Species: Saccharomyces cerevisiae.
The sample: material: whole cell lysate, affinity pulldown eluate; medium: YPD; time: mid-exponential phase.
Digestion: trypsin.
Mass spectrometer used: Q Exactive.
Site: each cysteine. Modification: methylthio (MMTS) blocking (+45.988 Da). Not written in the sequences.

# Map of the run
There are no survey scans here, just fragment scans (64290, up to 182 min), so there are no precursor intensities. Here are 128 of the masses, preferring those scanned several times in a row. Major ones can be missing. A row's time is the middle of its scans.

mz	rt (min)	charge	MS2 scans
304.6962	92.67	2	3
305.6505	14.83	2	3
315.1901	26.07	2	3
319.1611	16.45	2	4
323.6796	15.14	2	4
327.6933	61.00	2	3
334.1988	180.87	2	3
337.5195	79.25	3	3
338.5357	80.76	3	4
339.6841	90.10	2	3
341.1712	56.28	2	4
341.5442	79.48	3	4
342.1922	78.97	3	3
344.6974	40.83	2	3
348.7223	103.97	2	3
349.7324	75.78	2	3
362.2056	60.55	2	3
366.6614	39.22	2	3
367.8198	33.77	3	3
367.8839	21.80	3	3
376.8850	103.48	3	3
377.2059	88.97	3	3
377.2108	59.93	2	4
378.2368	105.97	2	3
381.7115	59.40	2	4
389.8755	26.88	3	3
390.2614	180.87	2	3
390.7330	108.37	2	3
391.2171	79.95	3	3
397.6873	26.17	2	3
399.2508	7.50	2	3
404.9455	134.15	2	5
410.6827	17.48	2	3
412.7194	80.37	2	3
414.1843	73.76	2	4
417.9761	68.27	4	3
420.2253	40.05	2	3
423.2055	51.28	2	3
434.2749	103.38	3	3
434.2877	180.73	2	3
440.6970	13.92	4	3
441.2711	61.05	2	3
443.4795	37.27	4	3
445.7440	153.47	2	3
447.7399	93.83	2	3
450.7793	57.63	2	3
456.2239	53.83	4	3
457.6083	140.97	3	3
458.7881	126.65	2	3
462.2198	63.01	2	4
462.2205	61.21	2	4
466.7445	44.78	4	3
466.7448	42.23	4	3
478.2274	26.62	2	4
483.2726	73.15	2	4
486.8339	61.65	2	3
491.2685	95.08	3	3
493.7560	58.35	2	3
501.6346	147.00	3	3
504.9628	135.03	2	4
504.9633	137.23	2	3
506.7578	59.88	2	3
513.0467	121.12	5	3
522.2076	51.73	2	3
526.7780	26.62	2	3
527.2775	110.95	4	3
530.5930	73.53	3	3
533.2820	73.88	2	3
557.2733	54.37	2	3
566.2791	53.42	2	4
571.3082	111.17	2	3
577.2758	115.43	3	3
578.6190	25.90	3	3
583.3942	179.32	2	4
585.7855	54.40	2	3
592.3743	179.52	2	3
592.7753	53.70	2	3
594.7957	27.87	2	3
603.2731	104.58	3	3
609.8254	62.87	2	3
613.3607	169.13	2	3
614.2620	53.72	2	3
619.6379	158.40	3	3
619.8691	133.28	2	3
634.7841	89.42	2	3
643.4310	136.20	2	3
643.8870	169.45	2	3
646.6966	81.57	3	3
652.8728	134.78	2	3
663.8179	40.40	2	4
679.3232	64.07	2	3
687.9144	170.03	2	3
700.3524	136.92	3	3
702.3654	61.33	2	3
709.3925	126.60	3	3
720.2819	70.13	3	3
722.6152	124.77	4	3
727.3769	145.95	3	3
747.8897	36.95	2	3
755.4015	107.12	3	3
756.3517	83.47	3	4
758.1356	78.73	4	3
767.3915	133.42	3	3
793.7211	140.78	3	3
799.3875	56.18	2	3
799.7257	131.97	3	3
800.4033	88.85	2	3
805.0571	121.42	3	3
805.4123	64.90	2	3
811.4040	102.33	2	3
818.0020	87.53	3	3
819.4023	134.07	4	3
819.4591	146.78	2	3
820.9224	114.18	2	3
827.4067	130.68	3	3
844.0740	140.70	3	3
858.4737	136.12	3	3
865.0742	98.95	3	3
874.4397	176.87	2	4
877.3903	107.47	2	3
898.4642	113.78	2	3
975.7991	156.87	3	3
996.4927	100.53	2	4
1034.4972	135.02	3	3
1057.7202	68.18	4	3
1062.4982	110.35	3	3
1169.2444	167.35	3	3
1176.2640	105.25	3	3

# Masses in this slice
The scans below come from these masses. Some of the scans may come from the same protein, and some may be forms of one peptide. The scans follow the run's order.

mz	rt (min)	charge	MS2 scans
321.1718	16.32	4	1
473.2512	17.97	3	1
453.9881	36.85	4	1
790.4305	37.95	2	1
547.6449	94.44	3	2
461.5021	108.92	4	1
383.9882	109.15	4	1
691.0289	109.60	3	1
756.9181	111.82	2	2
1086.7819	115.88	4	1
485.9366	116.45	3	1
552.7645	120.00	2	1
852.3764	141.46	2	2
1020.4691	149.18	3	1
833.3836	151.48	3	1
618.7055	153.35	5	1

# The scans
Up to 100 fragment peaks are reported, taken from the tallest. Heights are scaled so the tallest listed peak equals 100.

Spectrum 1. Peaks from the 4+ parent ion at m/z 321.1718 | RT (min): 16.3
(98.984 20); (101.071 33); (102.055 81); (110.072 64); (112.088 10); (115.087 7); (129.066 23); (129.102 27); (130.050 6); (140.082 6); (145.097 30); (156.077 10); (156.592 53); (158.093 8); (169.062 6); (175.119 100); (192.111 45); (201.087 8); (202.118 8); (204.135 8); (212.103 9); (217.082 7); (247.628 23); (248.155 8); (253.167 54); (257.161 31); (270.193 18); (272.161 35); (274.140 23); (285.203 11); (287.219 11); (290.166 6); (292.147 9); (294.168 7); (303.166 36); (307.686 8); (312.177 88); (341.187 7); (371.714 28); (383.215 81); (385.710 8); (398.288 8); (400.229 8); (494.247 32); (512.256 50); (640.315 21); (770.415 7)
Best candidate: LRKDEGAEAHR [99%]
Protein: Vacuolar transporter chaperone complex subunit 4 (VTC4, P47075)
Peak assignments:
ion	m/z
internal-GA-CO	101.07
E immonium	102.06
H immonium	110.07
R-NH3 immonium	112.09
internal-GA	129.07
y2++	156.59
y1-NH3	158.09
y1	175.12
y3++	192.11
internal-AE	201.09
y4-H2O++	247.63
b4-H2O++	248.16
b2-NH3	253.17
b4++	257.16
b2	270.19
internal-RK	285.20
y5++	292.15
y2-H2O	294.17
y2	312.18
b6-H2O++	341.19
y3	383.22
b7++	385.71
b3	398.29
internal-RKD	400.23
y4-H2O	494.25
y4	512.26
y6	640.32
b7	770.42

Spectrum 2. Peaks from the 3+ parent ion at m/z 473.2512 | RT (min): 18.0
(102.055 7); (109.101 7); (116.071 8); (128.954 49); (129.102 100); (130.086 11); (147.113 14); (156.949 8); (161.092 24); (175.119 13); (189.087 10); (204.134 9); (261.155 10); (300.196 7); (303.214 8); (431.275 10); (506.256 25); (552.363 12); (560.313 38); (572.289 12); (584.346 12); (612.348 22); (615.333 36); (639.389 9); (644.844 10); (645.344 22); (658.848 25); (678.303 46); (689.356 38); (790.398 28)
Best candidate: TSGRPIKGDSSAGGK [99%]
Protein: Vacuolar transporter chaperone complex subunit 4 (VTC4, P47075)
Peak assignments:
ion	m/z
y1-H2O	129.10
y1-NH3	130.09
y1	147.11
a2	161.09
b2	189.09
y2	204.13
y3	261.16
y6	506.26
a6	584.35
b6	612.35
y13++	615.33
y14++	658.85
y8	678.30

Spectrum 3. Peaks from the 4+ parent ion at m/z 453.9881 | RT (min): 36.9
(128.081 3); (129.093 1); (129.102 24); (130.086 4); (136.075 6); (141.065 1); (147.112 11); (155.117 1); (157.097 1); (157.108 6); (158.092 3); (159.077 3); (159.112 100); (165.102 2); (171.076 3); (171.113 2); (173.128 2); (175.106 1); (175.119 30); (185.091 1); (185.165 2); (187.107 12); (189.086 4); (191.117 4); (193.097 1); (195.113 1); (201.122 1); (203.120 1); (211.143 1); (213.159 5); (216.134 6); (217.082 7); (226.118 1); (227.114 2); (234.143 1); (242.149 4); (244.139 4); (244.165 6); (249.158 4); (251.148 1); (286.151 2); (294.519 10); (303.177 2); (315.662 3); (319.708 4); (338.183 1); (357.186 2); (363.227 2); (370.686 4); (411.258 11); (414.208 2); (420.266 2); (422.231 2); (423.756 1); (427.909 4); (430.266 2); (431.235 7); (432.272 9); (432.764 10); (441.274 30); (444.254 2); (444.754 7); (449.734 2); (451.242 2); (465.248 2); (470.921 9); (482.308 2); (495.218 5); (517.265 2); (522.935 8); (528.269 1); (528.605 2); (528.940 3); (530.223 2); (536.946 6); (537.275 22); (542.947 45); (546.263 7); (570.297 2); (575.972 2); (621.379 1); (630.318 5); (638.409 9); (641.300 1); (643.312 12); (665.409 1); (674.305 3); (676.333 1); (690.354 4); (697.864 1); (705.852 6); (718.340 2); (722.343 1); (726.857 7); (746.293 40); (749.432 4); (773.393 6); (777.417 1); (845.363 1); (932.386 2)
Best candidate: SVTDEERDSRPPIRR [60%]
Protein: Coatomer subunit beta (SEC26, P41810), if the peptide is right
Peak assignments:
ion	m/z
y1-H2O	157.11
y1-NH3	158.09
a2	159.11
internal-VT-CO	173.13
y1	175.12
b2	187.11
internal-TD-CO	189.09
internal-PP	195.11
internal-VT	201.12
internal-PI	211.14
internal-TD	217.08
internal-SR	244.14
internal-ER	286.15
y7+++	294.52
y5++	319.71
y10+++	427.91
y7-H2O++	432.27
y7-NH3++	432.76
y7++	441.27
prec-NH3++++	449.73
y11+++	470.92
internal-DEER	530.22
y13+++	542.95
y14+++	575.97
y5-NH3	621.38
y5	638.41
b8	932.39

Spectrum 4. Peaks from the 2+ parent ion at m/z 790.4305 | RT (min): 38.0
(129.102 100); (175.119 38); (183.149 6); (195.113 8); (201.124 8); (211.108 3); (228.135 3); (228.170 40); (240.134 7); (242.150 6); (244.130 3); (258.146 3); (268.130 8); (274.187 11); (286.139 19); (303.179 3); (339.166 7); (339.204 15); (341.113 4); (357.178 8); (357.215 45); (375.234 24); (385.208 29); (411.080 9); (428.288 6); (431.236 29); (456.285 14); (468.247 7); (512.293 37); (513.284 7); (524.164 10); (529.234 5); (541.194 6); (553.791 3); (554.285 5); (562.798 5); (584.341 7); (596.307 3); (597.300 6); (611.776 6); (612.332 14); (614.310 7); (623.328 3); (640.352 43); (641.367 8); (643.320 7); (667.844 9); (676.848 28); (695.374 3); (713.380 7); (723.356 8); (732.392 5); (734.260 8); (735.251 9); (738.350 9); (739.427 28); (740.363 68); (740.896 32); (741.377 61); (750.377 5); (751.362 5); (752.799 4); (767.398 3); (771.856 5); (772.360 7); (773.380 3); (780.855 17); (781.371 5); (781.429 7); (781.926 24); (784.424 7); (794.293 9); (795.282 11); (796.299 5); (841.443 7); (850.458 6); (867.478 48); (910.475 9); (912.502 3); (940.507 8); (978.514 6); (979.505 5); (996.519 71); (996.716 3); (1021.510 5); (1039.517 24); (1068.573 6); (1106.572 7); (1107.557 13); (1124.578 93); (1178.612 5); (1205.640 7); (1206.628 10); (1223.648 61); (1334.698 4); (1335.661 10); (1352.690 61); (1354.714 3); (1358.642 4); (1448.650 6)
Best candidate: VKEVQEQVQHTVR [99%]
Protein: Vacuolar transporter chaperone complex subunit 4 (VTC4, P47075)
Peak assignments:
ion	m/z
y1	175.12
internal-TV	201.12
internal-VQ	228.14
b2	228.17
internal-KE-H2O	240.13
internal-KE	258.15
y2	274.19
internal-EVQ-H2O	339.17
b3-H2O	339.20
internal-EVQ	357.18
b3	357.22
y3	375.23
a4	428.29
b4	456.29
y4	512.29
y9-H2O++	553.79
y9-NH3++	554.29
y9++	562.80
b5	584.34
y10++	612.33
y5-NH3	623.33
y5	640.35
y11-H2O++	667.84
y11++	676.85
b6-H2O	695.37
b6	713.38
y6	739.43
y12++	740.90
prec-H2O++	781.43
b7	841.44
y7-NH3	850.46
y7	867.48
b8	940.51
y8-H2O	978.51
y8-NH3	979.51
y8	996.52
b9	1068.57
y9-H2O	1106.57
y9-NH3	1107.56
y9	1124.58
y10-NH3	1206.63
y10	1223.65
y11-NH3	1335.66
y11	1352.69

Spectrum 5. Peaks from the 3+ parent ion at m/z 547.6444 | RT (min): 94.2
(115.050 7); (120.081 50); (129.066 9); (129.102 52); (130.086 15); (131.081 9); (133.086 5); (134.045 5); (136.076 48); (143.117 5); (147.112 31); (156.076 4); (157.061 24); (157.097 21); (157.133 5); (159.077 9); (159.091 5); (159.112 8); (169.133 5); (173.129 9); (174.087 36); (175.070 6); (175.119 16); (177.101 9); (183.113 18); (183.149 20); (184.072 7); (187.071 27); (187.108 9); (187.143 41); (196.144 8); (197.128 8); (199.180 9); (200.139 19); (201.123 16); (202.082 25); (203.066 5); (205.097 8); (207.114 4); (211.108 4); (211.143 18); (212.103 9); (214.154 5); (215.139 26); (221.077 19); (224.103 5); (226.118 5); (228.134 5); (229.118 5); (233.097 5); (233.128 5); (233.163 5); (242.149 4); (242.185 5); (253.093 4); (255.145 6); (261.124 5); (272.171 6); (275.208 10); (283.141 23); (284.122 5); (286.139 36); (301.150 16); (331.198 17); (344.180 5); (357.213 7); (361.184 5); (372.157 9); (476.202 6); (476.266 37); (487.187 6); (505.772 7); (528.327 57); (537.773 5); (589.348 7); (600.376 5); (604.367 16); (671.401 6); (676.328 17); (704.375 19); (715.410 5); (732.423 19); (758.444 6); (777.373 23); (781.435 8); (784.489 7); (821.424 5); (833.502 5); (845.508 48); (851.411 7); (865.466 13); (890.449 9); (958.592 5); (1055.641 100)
Best candidate: NSVGEVPILQSEIKK [99%]
Protein: Coatomer subunit beta (SEC26, P41810)
Peak assignments:
ion	m/z
y1-H2O	129.10
y1-NH3	130.09
y1	147.11
a2	174.09
b2-H2O	184.07
b2	202.08
y2	275.21
b3-H2O	283.14
b3-NH3	284.12
internal-VGE	286.14
b3	301.15
y9++	528.33
y5	604.37
y6	732.42
y7	845.51
y8	958.59
y9	1055.64

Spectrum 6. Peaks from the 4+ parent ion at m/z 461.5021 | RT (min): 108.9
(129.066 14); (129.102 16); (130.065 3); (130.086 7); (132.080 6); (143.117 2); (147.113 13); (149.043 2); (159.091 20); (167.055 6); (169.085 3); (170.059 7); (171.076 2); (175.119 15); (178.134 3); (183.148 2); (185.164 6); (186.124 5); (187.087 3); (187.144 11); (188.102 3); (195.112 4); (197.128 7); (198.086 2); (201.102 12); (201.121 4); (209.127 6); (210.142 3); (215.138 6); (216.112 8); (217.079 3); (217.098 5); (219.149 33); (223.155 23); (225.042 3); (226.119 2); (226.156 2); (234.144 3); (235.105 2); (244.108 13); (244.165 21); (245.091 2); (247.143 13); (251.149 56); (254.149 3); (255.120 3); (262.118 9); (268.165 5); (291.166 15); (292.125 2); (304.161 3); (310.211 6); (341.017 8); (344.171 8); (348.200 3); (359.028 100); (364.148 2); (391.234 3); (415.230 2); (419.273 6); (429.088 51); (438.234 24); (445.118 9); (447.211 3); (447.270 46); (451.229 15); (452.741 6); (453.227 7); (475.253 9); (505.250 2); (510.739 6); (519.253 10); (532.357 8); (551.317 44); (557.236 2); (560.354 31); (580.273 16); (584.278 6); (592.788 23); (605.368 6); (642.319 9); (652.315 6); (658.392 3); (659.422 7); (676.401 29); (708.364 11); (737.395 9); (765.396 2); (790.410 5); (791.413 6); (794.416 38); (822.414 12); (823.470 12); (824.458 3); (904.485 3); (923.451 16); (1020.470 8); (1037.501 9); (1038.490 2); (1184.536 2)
Best candidate: HLPVLVFNTNKEFER [99%]
Protein: Vacuolar transporter chaperone complex subunit 4 (VTC4, P47075)
Peak assignments:
ion	m/z
y1	175.12
a2	223.16
y3++	226.12
b2	251.15
y2	304.16
internal-LPV	310.21
b3	348.20
a4	419.27
b4	447.27
y3	451.23
y7-H2O++	453.23
y8-NH3++	510.74
y8++	519.25
a5	532.36
b5	560.35
y4	580.27
y9-NH3++	584.28
y9++	592.79
y10++	642.32
b6	659.42
y5	708.36
y6	822.41
y7	923.45
y8-NH3	1020.47
y8	1037.50
Likely also present: VFATIFPK (2+), giving y1 147.11, y2 244.17, b2 247.14, y3 391.23, y5 605.37, y6 676.40, y7 823.47

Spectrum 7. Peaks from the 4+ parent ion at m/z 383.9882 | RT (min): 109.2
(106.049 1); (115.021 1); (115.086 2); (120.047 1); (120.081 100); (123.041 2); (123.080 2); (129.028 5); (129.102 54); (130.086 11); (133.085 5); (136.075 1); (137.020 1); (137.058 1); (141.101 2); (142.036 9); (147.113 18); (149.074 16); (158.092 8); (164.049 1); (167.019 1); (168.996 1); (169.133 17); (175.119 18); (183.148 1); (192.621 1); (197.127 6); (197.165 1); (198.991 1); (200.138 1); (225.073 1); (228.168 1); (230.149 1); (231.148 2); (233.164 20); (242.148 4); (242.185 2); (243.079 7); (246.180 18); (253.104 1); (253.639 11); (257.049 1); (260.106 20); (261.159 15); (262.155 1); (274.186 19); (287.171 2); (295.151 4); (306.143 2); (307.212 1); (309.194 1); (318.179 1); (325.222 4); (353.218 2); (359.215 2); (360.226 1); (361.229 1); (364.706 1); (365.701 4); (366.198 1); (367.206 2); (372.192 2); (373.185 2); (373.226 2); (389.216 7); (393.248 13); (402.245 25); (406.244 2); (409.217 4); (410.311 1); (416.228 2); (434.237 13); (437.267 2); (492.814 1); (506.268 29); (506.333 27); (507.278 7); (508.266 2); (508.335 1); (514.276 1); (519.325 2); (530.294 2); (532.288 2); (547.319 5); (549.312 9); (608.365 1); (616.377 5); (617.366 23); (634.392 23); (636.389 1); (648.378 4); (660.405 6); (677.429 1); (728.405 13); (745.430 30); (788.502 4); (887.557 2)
Best candidate: KTGFILKPVFQVR [99%]
Protein: Vacuolar transporter chaperone complex subunit 4 (VTC4, P47075)
Peak assignments:
ion	m/z
F immonium	120.08
y1-NH3	158.09
y1	175.12
b2	230.15
y2	274.19
b3	287.17
internal-TGF	306.14
internal-GFI	318.18
internal-KPV	325.22
y6-NH3++	364.71
y6++	373.23
y3	402.25
a4	406.24
b4-H2O	416.23
b4	434.24
y7++	437.27
b9++	492.81
a5	519.33
b5-NH3	530.29
y4-NH3	532.29
b5	547.32
y4	549.31
y5	648.38
b6	660.41
y6-NH3	728.41
y6	745.43
b7	788.50

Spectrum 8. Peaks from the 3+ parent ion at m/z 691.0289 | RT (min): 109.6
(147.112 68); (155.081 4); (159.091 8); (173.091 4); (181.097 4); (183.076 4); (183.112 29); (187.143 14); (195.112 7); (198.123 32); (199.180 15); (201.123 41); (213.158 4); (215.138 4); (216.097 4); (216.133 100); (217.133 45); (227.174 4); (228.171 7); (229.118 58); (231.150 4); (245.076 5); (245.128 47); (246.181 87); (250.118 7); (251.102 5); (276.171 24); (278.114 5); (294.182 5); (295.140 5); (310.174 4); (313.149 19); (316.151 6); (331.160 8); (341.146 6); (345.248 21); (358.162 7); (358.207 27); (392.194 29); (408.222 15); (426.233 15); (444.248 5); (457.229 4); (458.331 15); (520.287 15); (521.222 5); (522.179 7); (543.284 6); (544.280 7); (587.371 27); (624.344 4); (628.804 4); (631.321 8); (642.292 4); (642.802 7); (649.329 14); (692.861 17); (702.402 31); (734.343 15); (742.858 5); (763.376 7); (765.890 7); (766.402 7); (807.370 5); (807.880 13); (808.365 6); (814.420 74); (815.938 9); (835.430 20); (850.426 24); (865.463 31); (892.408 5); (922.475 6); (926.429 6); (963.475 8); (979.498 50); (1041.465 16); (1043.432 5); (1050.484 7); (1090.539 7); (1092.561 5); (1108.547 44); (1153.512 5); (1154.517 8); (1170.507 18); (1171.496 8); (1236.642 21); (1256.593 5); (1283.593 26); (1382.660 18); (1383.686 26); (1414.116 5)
Best candidate: LDSKPFFKENYDELVVK [99%]
Protein: Vacuolar transporter chaperone complex subunit 4 (VTC4, P47075)
Peak assignments:
ion	m/z
y1	147.11
internal-SK-H2O	198.12
a2	201.12
internal-LV	213.16
internal-SK	216.13
internal-PF-CO	217.13
y2-H2O	228.17
b2	229.12
internal-DE	245.08
internal-PF	245.13
y2	246.18
internal-NY-CO	250.12
internal-FK	276.17
internal-NY	278.11
internal-DSK-H2O	313.15
b3	316.15
internal-DSK	331.16
y3	345.25
internal-DEL	358.16
internal-PFF	392.19
b4-H2O	426.23
b4	444.25
internal-DELV	457.23
y4	458.33
internal-KPFF	520.29
internal-YDEL	521.22
internal-ENYD	522.18
y5	587.37
internal-PFFKE	649.33
y6	702.40
b12-NH3++	734.34
b12++	742.86
internal-PFFKEN	763.38
y12++	765.89
b13++	807.37
y13++	814.42
b7	835.43
y7	865.46
y8	979.50
y9-H2O	1090.54
b9	1092.56
y9	1108.55
y10	1236.64

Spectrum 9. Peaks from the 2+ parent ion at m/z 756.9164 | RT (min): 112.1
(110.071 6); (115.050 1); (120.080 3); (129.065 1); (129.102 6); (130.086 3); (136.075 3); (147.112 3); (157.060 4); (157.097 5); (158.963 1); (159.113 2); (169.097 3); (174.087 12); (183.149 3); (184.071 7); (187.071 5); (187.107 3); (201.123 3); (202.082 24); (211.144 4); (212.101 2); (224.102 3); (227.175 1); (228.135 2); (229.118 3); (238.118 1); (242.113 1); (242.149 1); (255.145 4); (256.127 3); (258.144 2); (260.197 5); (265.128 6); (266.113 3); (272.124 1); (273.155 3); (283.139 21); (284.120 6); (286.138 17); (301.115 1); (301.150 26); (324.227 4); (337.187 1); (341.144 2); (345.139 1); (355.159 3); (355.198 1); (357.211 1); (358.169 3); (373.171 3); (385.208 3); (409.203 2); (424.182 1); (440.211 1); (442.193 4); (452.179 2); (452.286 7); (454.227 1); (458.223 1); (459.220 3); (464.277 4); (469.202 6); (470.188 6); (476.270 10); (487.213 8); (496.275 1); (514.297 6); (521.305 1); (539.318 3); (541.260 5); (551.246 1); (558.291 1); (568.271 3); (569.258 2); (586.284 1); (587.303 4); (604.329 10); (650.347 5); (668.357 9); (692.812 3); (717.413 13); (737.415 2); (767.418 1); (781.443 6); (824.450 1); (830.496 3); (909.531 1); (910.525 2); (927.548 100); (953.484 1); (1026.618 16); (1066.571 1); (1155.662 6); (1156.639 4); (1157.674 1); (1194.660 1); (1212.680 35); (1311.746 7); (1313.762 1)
Against scan 5, this peptide measures about 128.09 Da lighter. Recurring here: scan 5's b2, b3 and y1. Moved by the same mass: that scan's y5 to 476.27 (y4 here), y6 to 604.33 (y5 here), y7 to 717.41 (y6 here), y8 to 830.50 (y7 here), y9 to 927.55 (y8 here).
Best candidate: NSVGEVPILQSEIK [99%]
Protein: Coatomer subunit beta (SEC26, P41810)
Peak assignments:
ion	m/z
y1-H2O	129.10
y1-NH3	130.09
y1	147.11
internal-VG	157.10
internal-SV-CO	159.11
internal-SV-H2O	169.10
a2	174.09
internal-PI-CO	183.15
b2-H2O	184.07
internal-GE	187.07
internal-SV	187.11
internal-EV-CO	201.12
b2	202.08
internal-PI	211.14
internal-IL	227.18
internal-EV	229.12
internal-LQ	242.15
y2	260.20
a3	273.16
b3-H2O	283.14
b3-NH3	284.12
internal-VGE	286.14
b3	301.15
internal-PIL	324.23
b4-NH3	341.14
internal-QSE	345.14
b4	358.17
internal-SVGE	373.17
internal-VGEV	385.21
internal-PILQ	452.29
internal-LQSE	458.22
a5	459.22
y8++	464.28
b5-H2O	469.20
b5-NH3	470.19
y4	476.27
b5	487.21
internal-PILQS	539.32
b6-H2O	568.27
b6-NH3	569.26
b6	586.28
y5-NH3	587.30
y5	604.33
internal-PILQSE	668.36
y6	717.41
y7	830.50
y8-H2O	909.53
y8-NH3	910.53
y8	927.55
y9	1026.62
y10	1155.66
y11-H2O	1194.66
y11	1212.68
y12	1311.75

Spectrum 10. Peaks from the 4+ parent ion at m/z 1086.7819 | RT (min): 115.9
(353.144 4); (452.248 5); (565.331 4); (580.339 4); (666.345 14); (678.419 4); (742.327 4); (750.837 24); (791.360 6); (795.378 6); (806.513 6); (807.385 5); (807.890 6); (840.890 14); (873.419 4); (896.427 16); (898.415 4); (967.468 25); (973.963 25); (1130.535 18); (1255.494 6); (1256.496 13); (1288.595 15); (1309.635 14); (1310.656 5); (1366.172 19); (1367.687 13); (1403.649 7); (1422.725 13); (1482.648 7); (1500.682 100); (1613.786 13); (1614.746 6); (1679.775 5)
Best candidate: KLTQNQEHTEENEVDATAKPTGPVILPDGTYATESAFDVK [90%]
Protein: Coatomer subunit beta (SEC26, P41810)
Peak assignments:
ion	m/z
internal-PTGPV	452.25
internal-PTGPVI	565.33
y6	666.35
y14-NH3++	742.33
y14++	750.84
b13++	791.36
y7	795.38
y15++	807.39
y15++ 13C	807.89
b14++	840.89
b24+++	873.42
y8	896.43
b15++	898.42
y9	967.47
y10	1130.54
y12	1288.60
b24++	1309.64
b25++	1366.17
y13	1403.65
b26++	1422.73
y14-H2O	1482.65
y14	1500.68
y15	1613.79

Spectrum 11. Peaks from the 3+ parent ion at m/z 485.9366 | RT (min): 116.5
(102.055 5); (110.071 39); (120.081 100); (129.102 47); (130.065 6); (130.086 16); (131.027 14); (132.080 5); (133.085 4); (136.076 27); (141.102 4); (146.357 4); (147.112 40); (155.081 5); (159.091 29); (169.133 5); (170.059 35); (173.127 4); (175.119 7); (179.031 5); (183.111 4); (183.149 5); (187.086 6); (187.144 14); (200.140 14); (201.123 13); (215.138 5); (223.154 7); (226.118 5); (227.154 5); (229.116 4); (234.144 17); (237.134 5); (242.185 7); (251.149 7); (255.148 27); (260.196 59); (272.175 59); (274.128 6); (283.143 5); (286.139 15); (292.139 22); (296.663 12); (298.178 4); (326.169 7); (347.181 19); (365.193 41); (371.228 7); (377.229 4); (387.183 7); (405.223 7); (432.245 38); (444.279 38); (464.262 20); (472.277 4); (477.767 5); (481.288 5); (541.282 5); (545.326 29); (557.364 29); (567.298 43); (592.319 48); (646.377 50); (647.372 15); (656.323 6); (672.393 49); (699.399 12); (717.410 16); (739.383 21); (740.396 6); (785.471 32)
Best candidate: NLHVQFATLGDLK [99%]
Protein: Coatomer subunit beta (SEC26, P41810)
Peak assignments:
ion	m/z
H immonium	110.07
F immonium	120.08
y1-H2O	129.10
y1-NH3	130.09
y1	147.11
internal-TL-CO	187.14
a2	200.14
internal-DL-CO	201.12
internal-TL	215.14
internal-LH-CO	223.15
internal-DL	229.12
internal-HV	237.13
y2-H2O	242.19
internal-LH	251.15
y2	260.20
internal-LGD	286.14
b5++	296.66
b3-H2O	347.18
b3	365.19
y4	432.25
b4	464.26
y5	545.33
b5	592.32
y6	646.38
y7-H2O	699.40
y7	717.41
b6	739.38

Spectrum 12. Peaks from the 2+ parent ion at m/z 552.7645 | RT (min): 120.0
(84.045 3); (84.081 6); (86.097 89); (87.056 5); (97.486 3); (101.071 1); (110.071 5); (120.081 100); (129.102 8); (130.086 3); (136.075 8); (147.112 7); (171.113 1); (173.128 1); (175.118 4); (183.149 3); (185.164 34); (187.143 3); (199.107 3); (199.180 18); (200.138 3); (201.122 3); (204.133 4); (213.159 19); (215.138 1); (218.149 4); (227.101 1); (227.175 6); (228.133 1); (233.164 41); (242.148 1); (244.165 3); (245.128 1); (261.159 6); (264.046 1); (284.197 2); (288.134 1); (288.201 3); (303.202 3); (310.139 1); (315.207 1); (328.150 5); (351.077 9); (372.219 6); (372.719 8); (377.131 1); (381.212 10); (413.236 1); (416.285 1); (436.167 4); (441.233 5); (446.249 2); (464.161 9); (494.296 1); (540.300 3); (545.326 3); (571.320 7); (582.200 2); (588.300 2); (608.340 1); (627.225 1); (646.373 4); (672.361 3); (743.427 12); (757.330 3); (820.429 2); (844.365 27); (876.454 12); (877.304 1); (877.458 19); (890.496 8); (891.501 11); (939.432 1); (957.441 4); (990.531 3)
Best candidate: FLSCNLYAK [99%]
Protein: Coatomer subunit beta (SEC26, P41810)
Peak assignments:
ion	m/z
K-NH3 immonium	84.08
L/I immonium	86.10
N immonium	87.06
F immonium	120.08
y1-H2O	129.10
y1-NH3	130.09
Y immonium	136.08
y1	147.11
y2-H2O	200.14
y2-NH3	201.12
y2	218.15
internal-NL	228.13
a2	233.16
b2	261.16
internal-CN	264.05
internal-SCN	351.08
internal-CNL	377.13
y3	381.21
internal-LSCN	464.16
y4	494.30
y5	608.34
y6	757.33
y7	844.37
y8-H2O	939.43
y8	957.44

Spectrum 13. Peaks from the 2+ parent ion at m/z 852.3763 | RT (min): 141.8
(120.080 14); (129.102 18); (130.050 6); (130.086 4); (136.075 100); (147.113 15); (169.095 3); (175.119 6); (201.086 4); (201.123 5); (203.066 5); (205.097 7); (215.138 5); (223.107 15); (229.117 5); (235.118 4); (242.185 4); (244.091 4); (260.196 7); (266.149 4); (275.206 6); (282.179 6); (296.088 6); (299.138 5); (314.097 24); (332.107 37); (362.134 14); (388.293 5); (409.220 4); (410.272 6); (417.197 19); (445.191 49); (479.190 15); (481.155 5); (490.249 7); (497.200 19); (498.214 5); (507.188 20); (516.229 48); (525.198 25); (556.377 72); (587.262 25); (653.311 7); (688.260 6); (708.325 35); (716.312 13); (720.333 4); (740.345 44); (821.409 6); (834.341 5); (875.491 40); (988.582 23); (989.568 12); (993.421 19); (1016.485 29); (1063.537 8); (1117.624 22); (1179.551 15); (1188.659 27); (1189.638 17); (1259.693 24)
Best candidate: [Gln->pyro-Glu]-QYSYYYISYDDLK [99%]
Protein: Vacuolar transporter chaperone complex subunit 4 (VTC4, P47075)
Peak assignments:
ion	m/z
y1-H2O	129.10
y1-NH3	130.09
Y immonium	136.08
y1	147.11
y2-H2O	242.19
y2	260.20
b3	362.13
internal-SYDD	481.16
y4	490.25
a4	497.20
b4-H2O	507.19
b4	525.20
y5	653.31
b5	688.26
y6	740.35
y8	1016.49
y9	1179.55

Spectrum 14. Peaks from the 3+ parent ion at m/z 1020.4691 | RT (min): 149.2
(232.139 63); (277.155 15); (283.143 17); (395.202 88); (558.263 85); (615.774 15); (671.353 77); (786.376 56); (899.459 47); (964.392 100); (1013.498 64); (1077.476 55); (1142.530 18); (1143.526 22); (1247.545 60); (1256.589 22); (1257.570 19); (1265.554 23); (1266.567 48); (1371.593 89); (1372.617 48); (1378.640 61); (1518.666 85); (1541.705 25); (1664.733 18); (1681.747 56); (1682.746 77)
Best candidate: EFEREDSAITSIYFDNENLDLYYGR [99%]
Protein: Vacuolar transporter chaperone complex subunit 4 (VTC4, P47075)
Peak assignments:
ion	m/z
y2	232.14
internal-IY	277.16
y3	395.20
y4	558.26
y5	671.35
y6	786.38
y7	899.46
b8	964.39
y8	1013.50
b9	1077.48
y9	1142.53
y9 13C	1143.53
b11-H2O	1247.55
y10	1256.59
b11	1265.55
y11	1371.59
b12	1378.64
y12	1518.67
b13	1541.71
y13-NH3	1664.73
y13	1681.75
y13 13C	1682.75

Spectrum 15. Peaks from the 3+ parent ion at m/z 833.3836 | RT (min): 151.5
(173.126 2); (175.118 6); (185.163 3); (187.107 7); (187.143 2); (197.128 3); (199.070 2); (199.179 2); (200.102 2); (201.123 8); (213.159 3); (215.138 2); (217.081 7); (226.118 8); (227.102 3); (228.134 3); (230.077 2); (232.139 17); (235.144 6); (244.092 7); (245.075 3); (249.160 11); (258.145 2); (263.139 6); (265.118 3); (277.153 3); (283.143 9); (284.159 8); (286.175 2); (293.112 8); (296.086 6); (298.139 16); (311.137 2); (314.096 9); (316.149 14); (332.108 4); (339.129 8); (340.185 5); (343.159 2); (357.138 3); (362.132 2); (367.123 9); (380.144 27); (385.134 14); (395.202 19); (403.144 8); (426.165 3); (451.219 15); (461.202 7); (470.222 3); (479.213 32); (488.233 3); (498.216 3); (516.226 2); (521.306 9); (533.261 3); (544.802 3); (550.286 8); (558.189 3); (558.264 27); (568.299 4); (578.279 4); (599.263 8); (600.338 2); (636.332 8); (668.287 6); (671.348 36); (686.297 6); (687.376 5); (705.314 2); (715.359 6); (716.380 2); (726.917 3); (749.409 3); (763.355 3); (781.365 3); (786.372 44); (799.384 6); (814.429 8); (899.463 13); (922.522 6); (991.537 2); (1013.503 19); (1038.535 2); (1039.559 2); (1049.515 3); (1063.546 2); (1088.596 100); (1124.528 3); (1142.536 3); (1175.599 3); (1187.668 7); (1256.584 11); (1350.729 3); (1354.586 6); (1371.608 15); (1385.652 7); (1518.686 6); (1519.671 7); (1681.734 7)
Relative to scan 14, the neutral mass is about 561.26 Da lighter. Shared peaks include scan 14's y6, y7, y8, y9, y10, y11, y12 and y13. Shifted by that mass: scan 14's b8 to 403.14 (b4 here), b9 to 516.23 (b5 here).
Best candidate: EDSAITSIYFDNENLDLYYGR [99%]
Protein: Vacuolar transporter chaperone complex subunit 4 (VTC4, P47075)
Peak assignments:
ion	m/z
y1	175.12
a2	217.08
y2	232.14
b2	245.08
internal-AIT	286.18
b3-H2O	314.10
b3	332.11
internal-NLD	343.16
b4-H2O	385.13
y3	395.20
b4	403.14
internal-YFD	426.17
a5	488.23
b5-H2O	498.22
b5	516.23
y4	558.26
b6-H2O	599.26
y5	671.35
b7-H2O	686.30
y6	786.37
b8-H2O	799.38
y7	899.46
y8	1013.50
y9-H2O	1124.53
y9	1142.54
y10	1256.58
y11-NH3	1354.59
y11	1371.61
y12	1518.69
y13	1681.73

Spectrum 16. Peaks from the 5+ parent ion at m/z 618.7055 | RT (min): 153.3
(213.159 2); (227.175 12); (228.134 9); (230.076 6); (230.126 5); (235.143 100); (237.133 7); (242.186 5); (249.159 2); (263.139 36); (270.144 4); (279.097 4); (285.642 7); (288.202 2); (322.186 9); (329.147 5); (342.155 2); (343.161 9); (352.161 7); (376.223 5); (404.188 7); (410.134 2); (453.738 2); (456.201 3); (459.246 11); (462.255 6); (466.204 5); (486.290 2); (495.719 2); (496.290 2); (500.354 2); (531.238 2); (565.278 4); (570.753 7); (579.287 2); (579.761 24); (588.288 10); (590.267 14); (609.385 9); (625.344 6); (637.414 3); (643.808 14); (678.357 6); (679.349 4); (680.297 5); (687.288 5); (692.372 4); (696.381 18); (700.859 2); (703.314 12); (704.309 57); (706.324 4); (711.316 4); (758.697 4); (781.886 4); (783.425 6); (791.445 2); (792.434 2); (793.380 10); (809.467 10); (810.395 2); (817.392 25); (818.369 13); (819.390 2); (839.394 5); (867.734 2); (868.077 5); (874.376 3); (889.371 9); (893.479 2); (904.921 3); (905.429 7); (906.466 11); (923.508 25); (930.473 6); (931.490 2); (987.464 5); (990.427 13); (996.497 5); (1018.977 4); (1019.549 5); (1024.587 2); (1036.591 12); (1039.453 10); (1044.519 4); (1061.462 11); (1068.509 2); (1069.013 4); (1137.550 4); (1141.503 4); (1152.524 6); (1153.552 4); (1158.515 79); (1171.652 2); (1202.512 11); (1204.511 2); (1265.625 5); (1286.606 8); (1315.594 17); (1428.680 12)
Best candidate: YVILNDVHVDIMDYIKPATADDEHFR [99%]
Protein: Coatomer subunit beta (SEC26, P41810)
Peak assignments:
ion	m/z
internal-VI	213.16
internal-IL	227.18
internal-LN	228.13
internal-ND	230.08
y3++	230.13
a2	235.14
internal-VH	237.13
internal-IK	242.19
b2	263.14
internal-PAT	270.14
internal-DY	279.10
y4-H2O++	285.64
y2	322.19
internal-NDV	329.15
y5-H2O++	343.16
y5++	352.16
b3	376.22
y3	459.25
internal-NDVH	466.20
y8++	495.72
y9++	531.24
y10-H2O++	570.75
y10++	579.76
y4	588.29
y11++	643.81
y5	703.31
y13++	781.89
y14++	839.39
y22+++	867.73
y7	889.37
y15++	904.92
y23+++	905.43
y8	990.43
y17++	1018.98
y9	1061.46
y18++	1068.51
y18++ 13C	1069.01
y10	1158.52
y11	1286.61

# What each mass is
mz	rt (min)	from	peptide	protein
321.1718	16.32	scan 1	LRKDEGAEAHR	VTC4
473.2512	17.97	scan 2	TSGRPIKGDSSAGGK	VTC4
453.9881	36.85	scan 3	SVTDEERDSRPPIRR (uncertain)	SEC26, if the peptide is right
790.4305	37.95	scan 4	VKEVQEQVQHTVR	VTC4
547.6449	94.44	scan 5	NSVGEVPILQSEIKK	SEC26
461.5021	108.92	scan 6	HLPVLVFNTNKEFER	VTC4
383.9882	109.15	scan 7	KTGFILKPVFQVR	VTC4
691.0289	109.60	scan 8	LDSKPFFKENYDELVVK	VTC4
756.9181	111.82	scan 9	NSVGEVPILQSEIK	SEC26
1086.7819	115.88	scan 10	KLTQNQEHTEENEVDATAKPTGPVILPDGTYATESAFDVK	SEC26
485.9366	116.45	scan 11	NLHVQFATLGDLK	SEC26
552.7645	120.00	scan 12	FLSCNLYAK	SEC26
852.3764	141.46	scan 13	[Gln->pyro-Glu]-QYSYYYISYDDLK	VTC4
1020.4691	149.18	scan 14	EFEREDSAITSIYFDNENLDLYYGR	VTC4
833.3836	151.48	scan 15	EDSAITSIYFDNENLDLYYGR	VTC4
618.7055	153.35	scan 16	YVILNDVHVDIMDYIKPATADDEHFR	SEC26

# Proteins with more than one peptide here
- Scans 1, 2, 4, 6, 7, 8, 13, 14 and 15: 9 peptides of Vacuolar transporter chaperone complex subunit 4 (VTC4, P47075). These scans cover residues 14-26, 74-86, 137-166, 176-190 and 218-264 of its 721 residues.
- Scans 5, 9, 10, 11, 12 and 16: 6 peptides of Coatomer subunit beta (SEC26, P41810). These scans cover residues 482-535, 772-784, 832-857 and 907-915 of its 973 residues. Scan 3 may belong here too.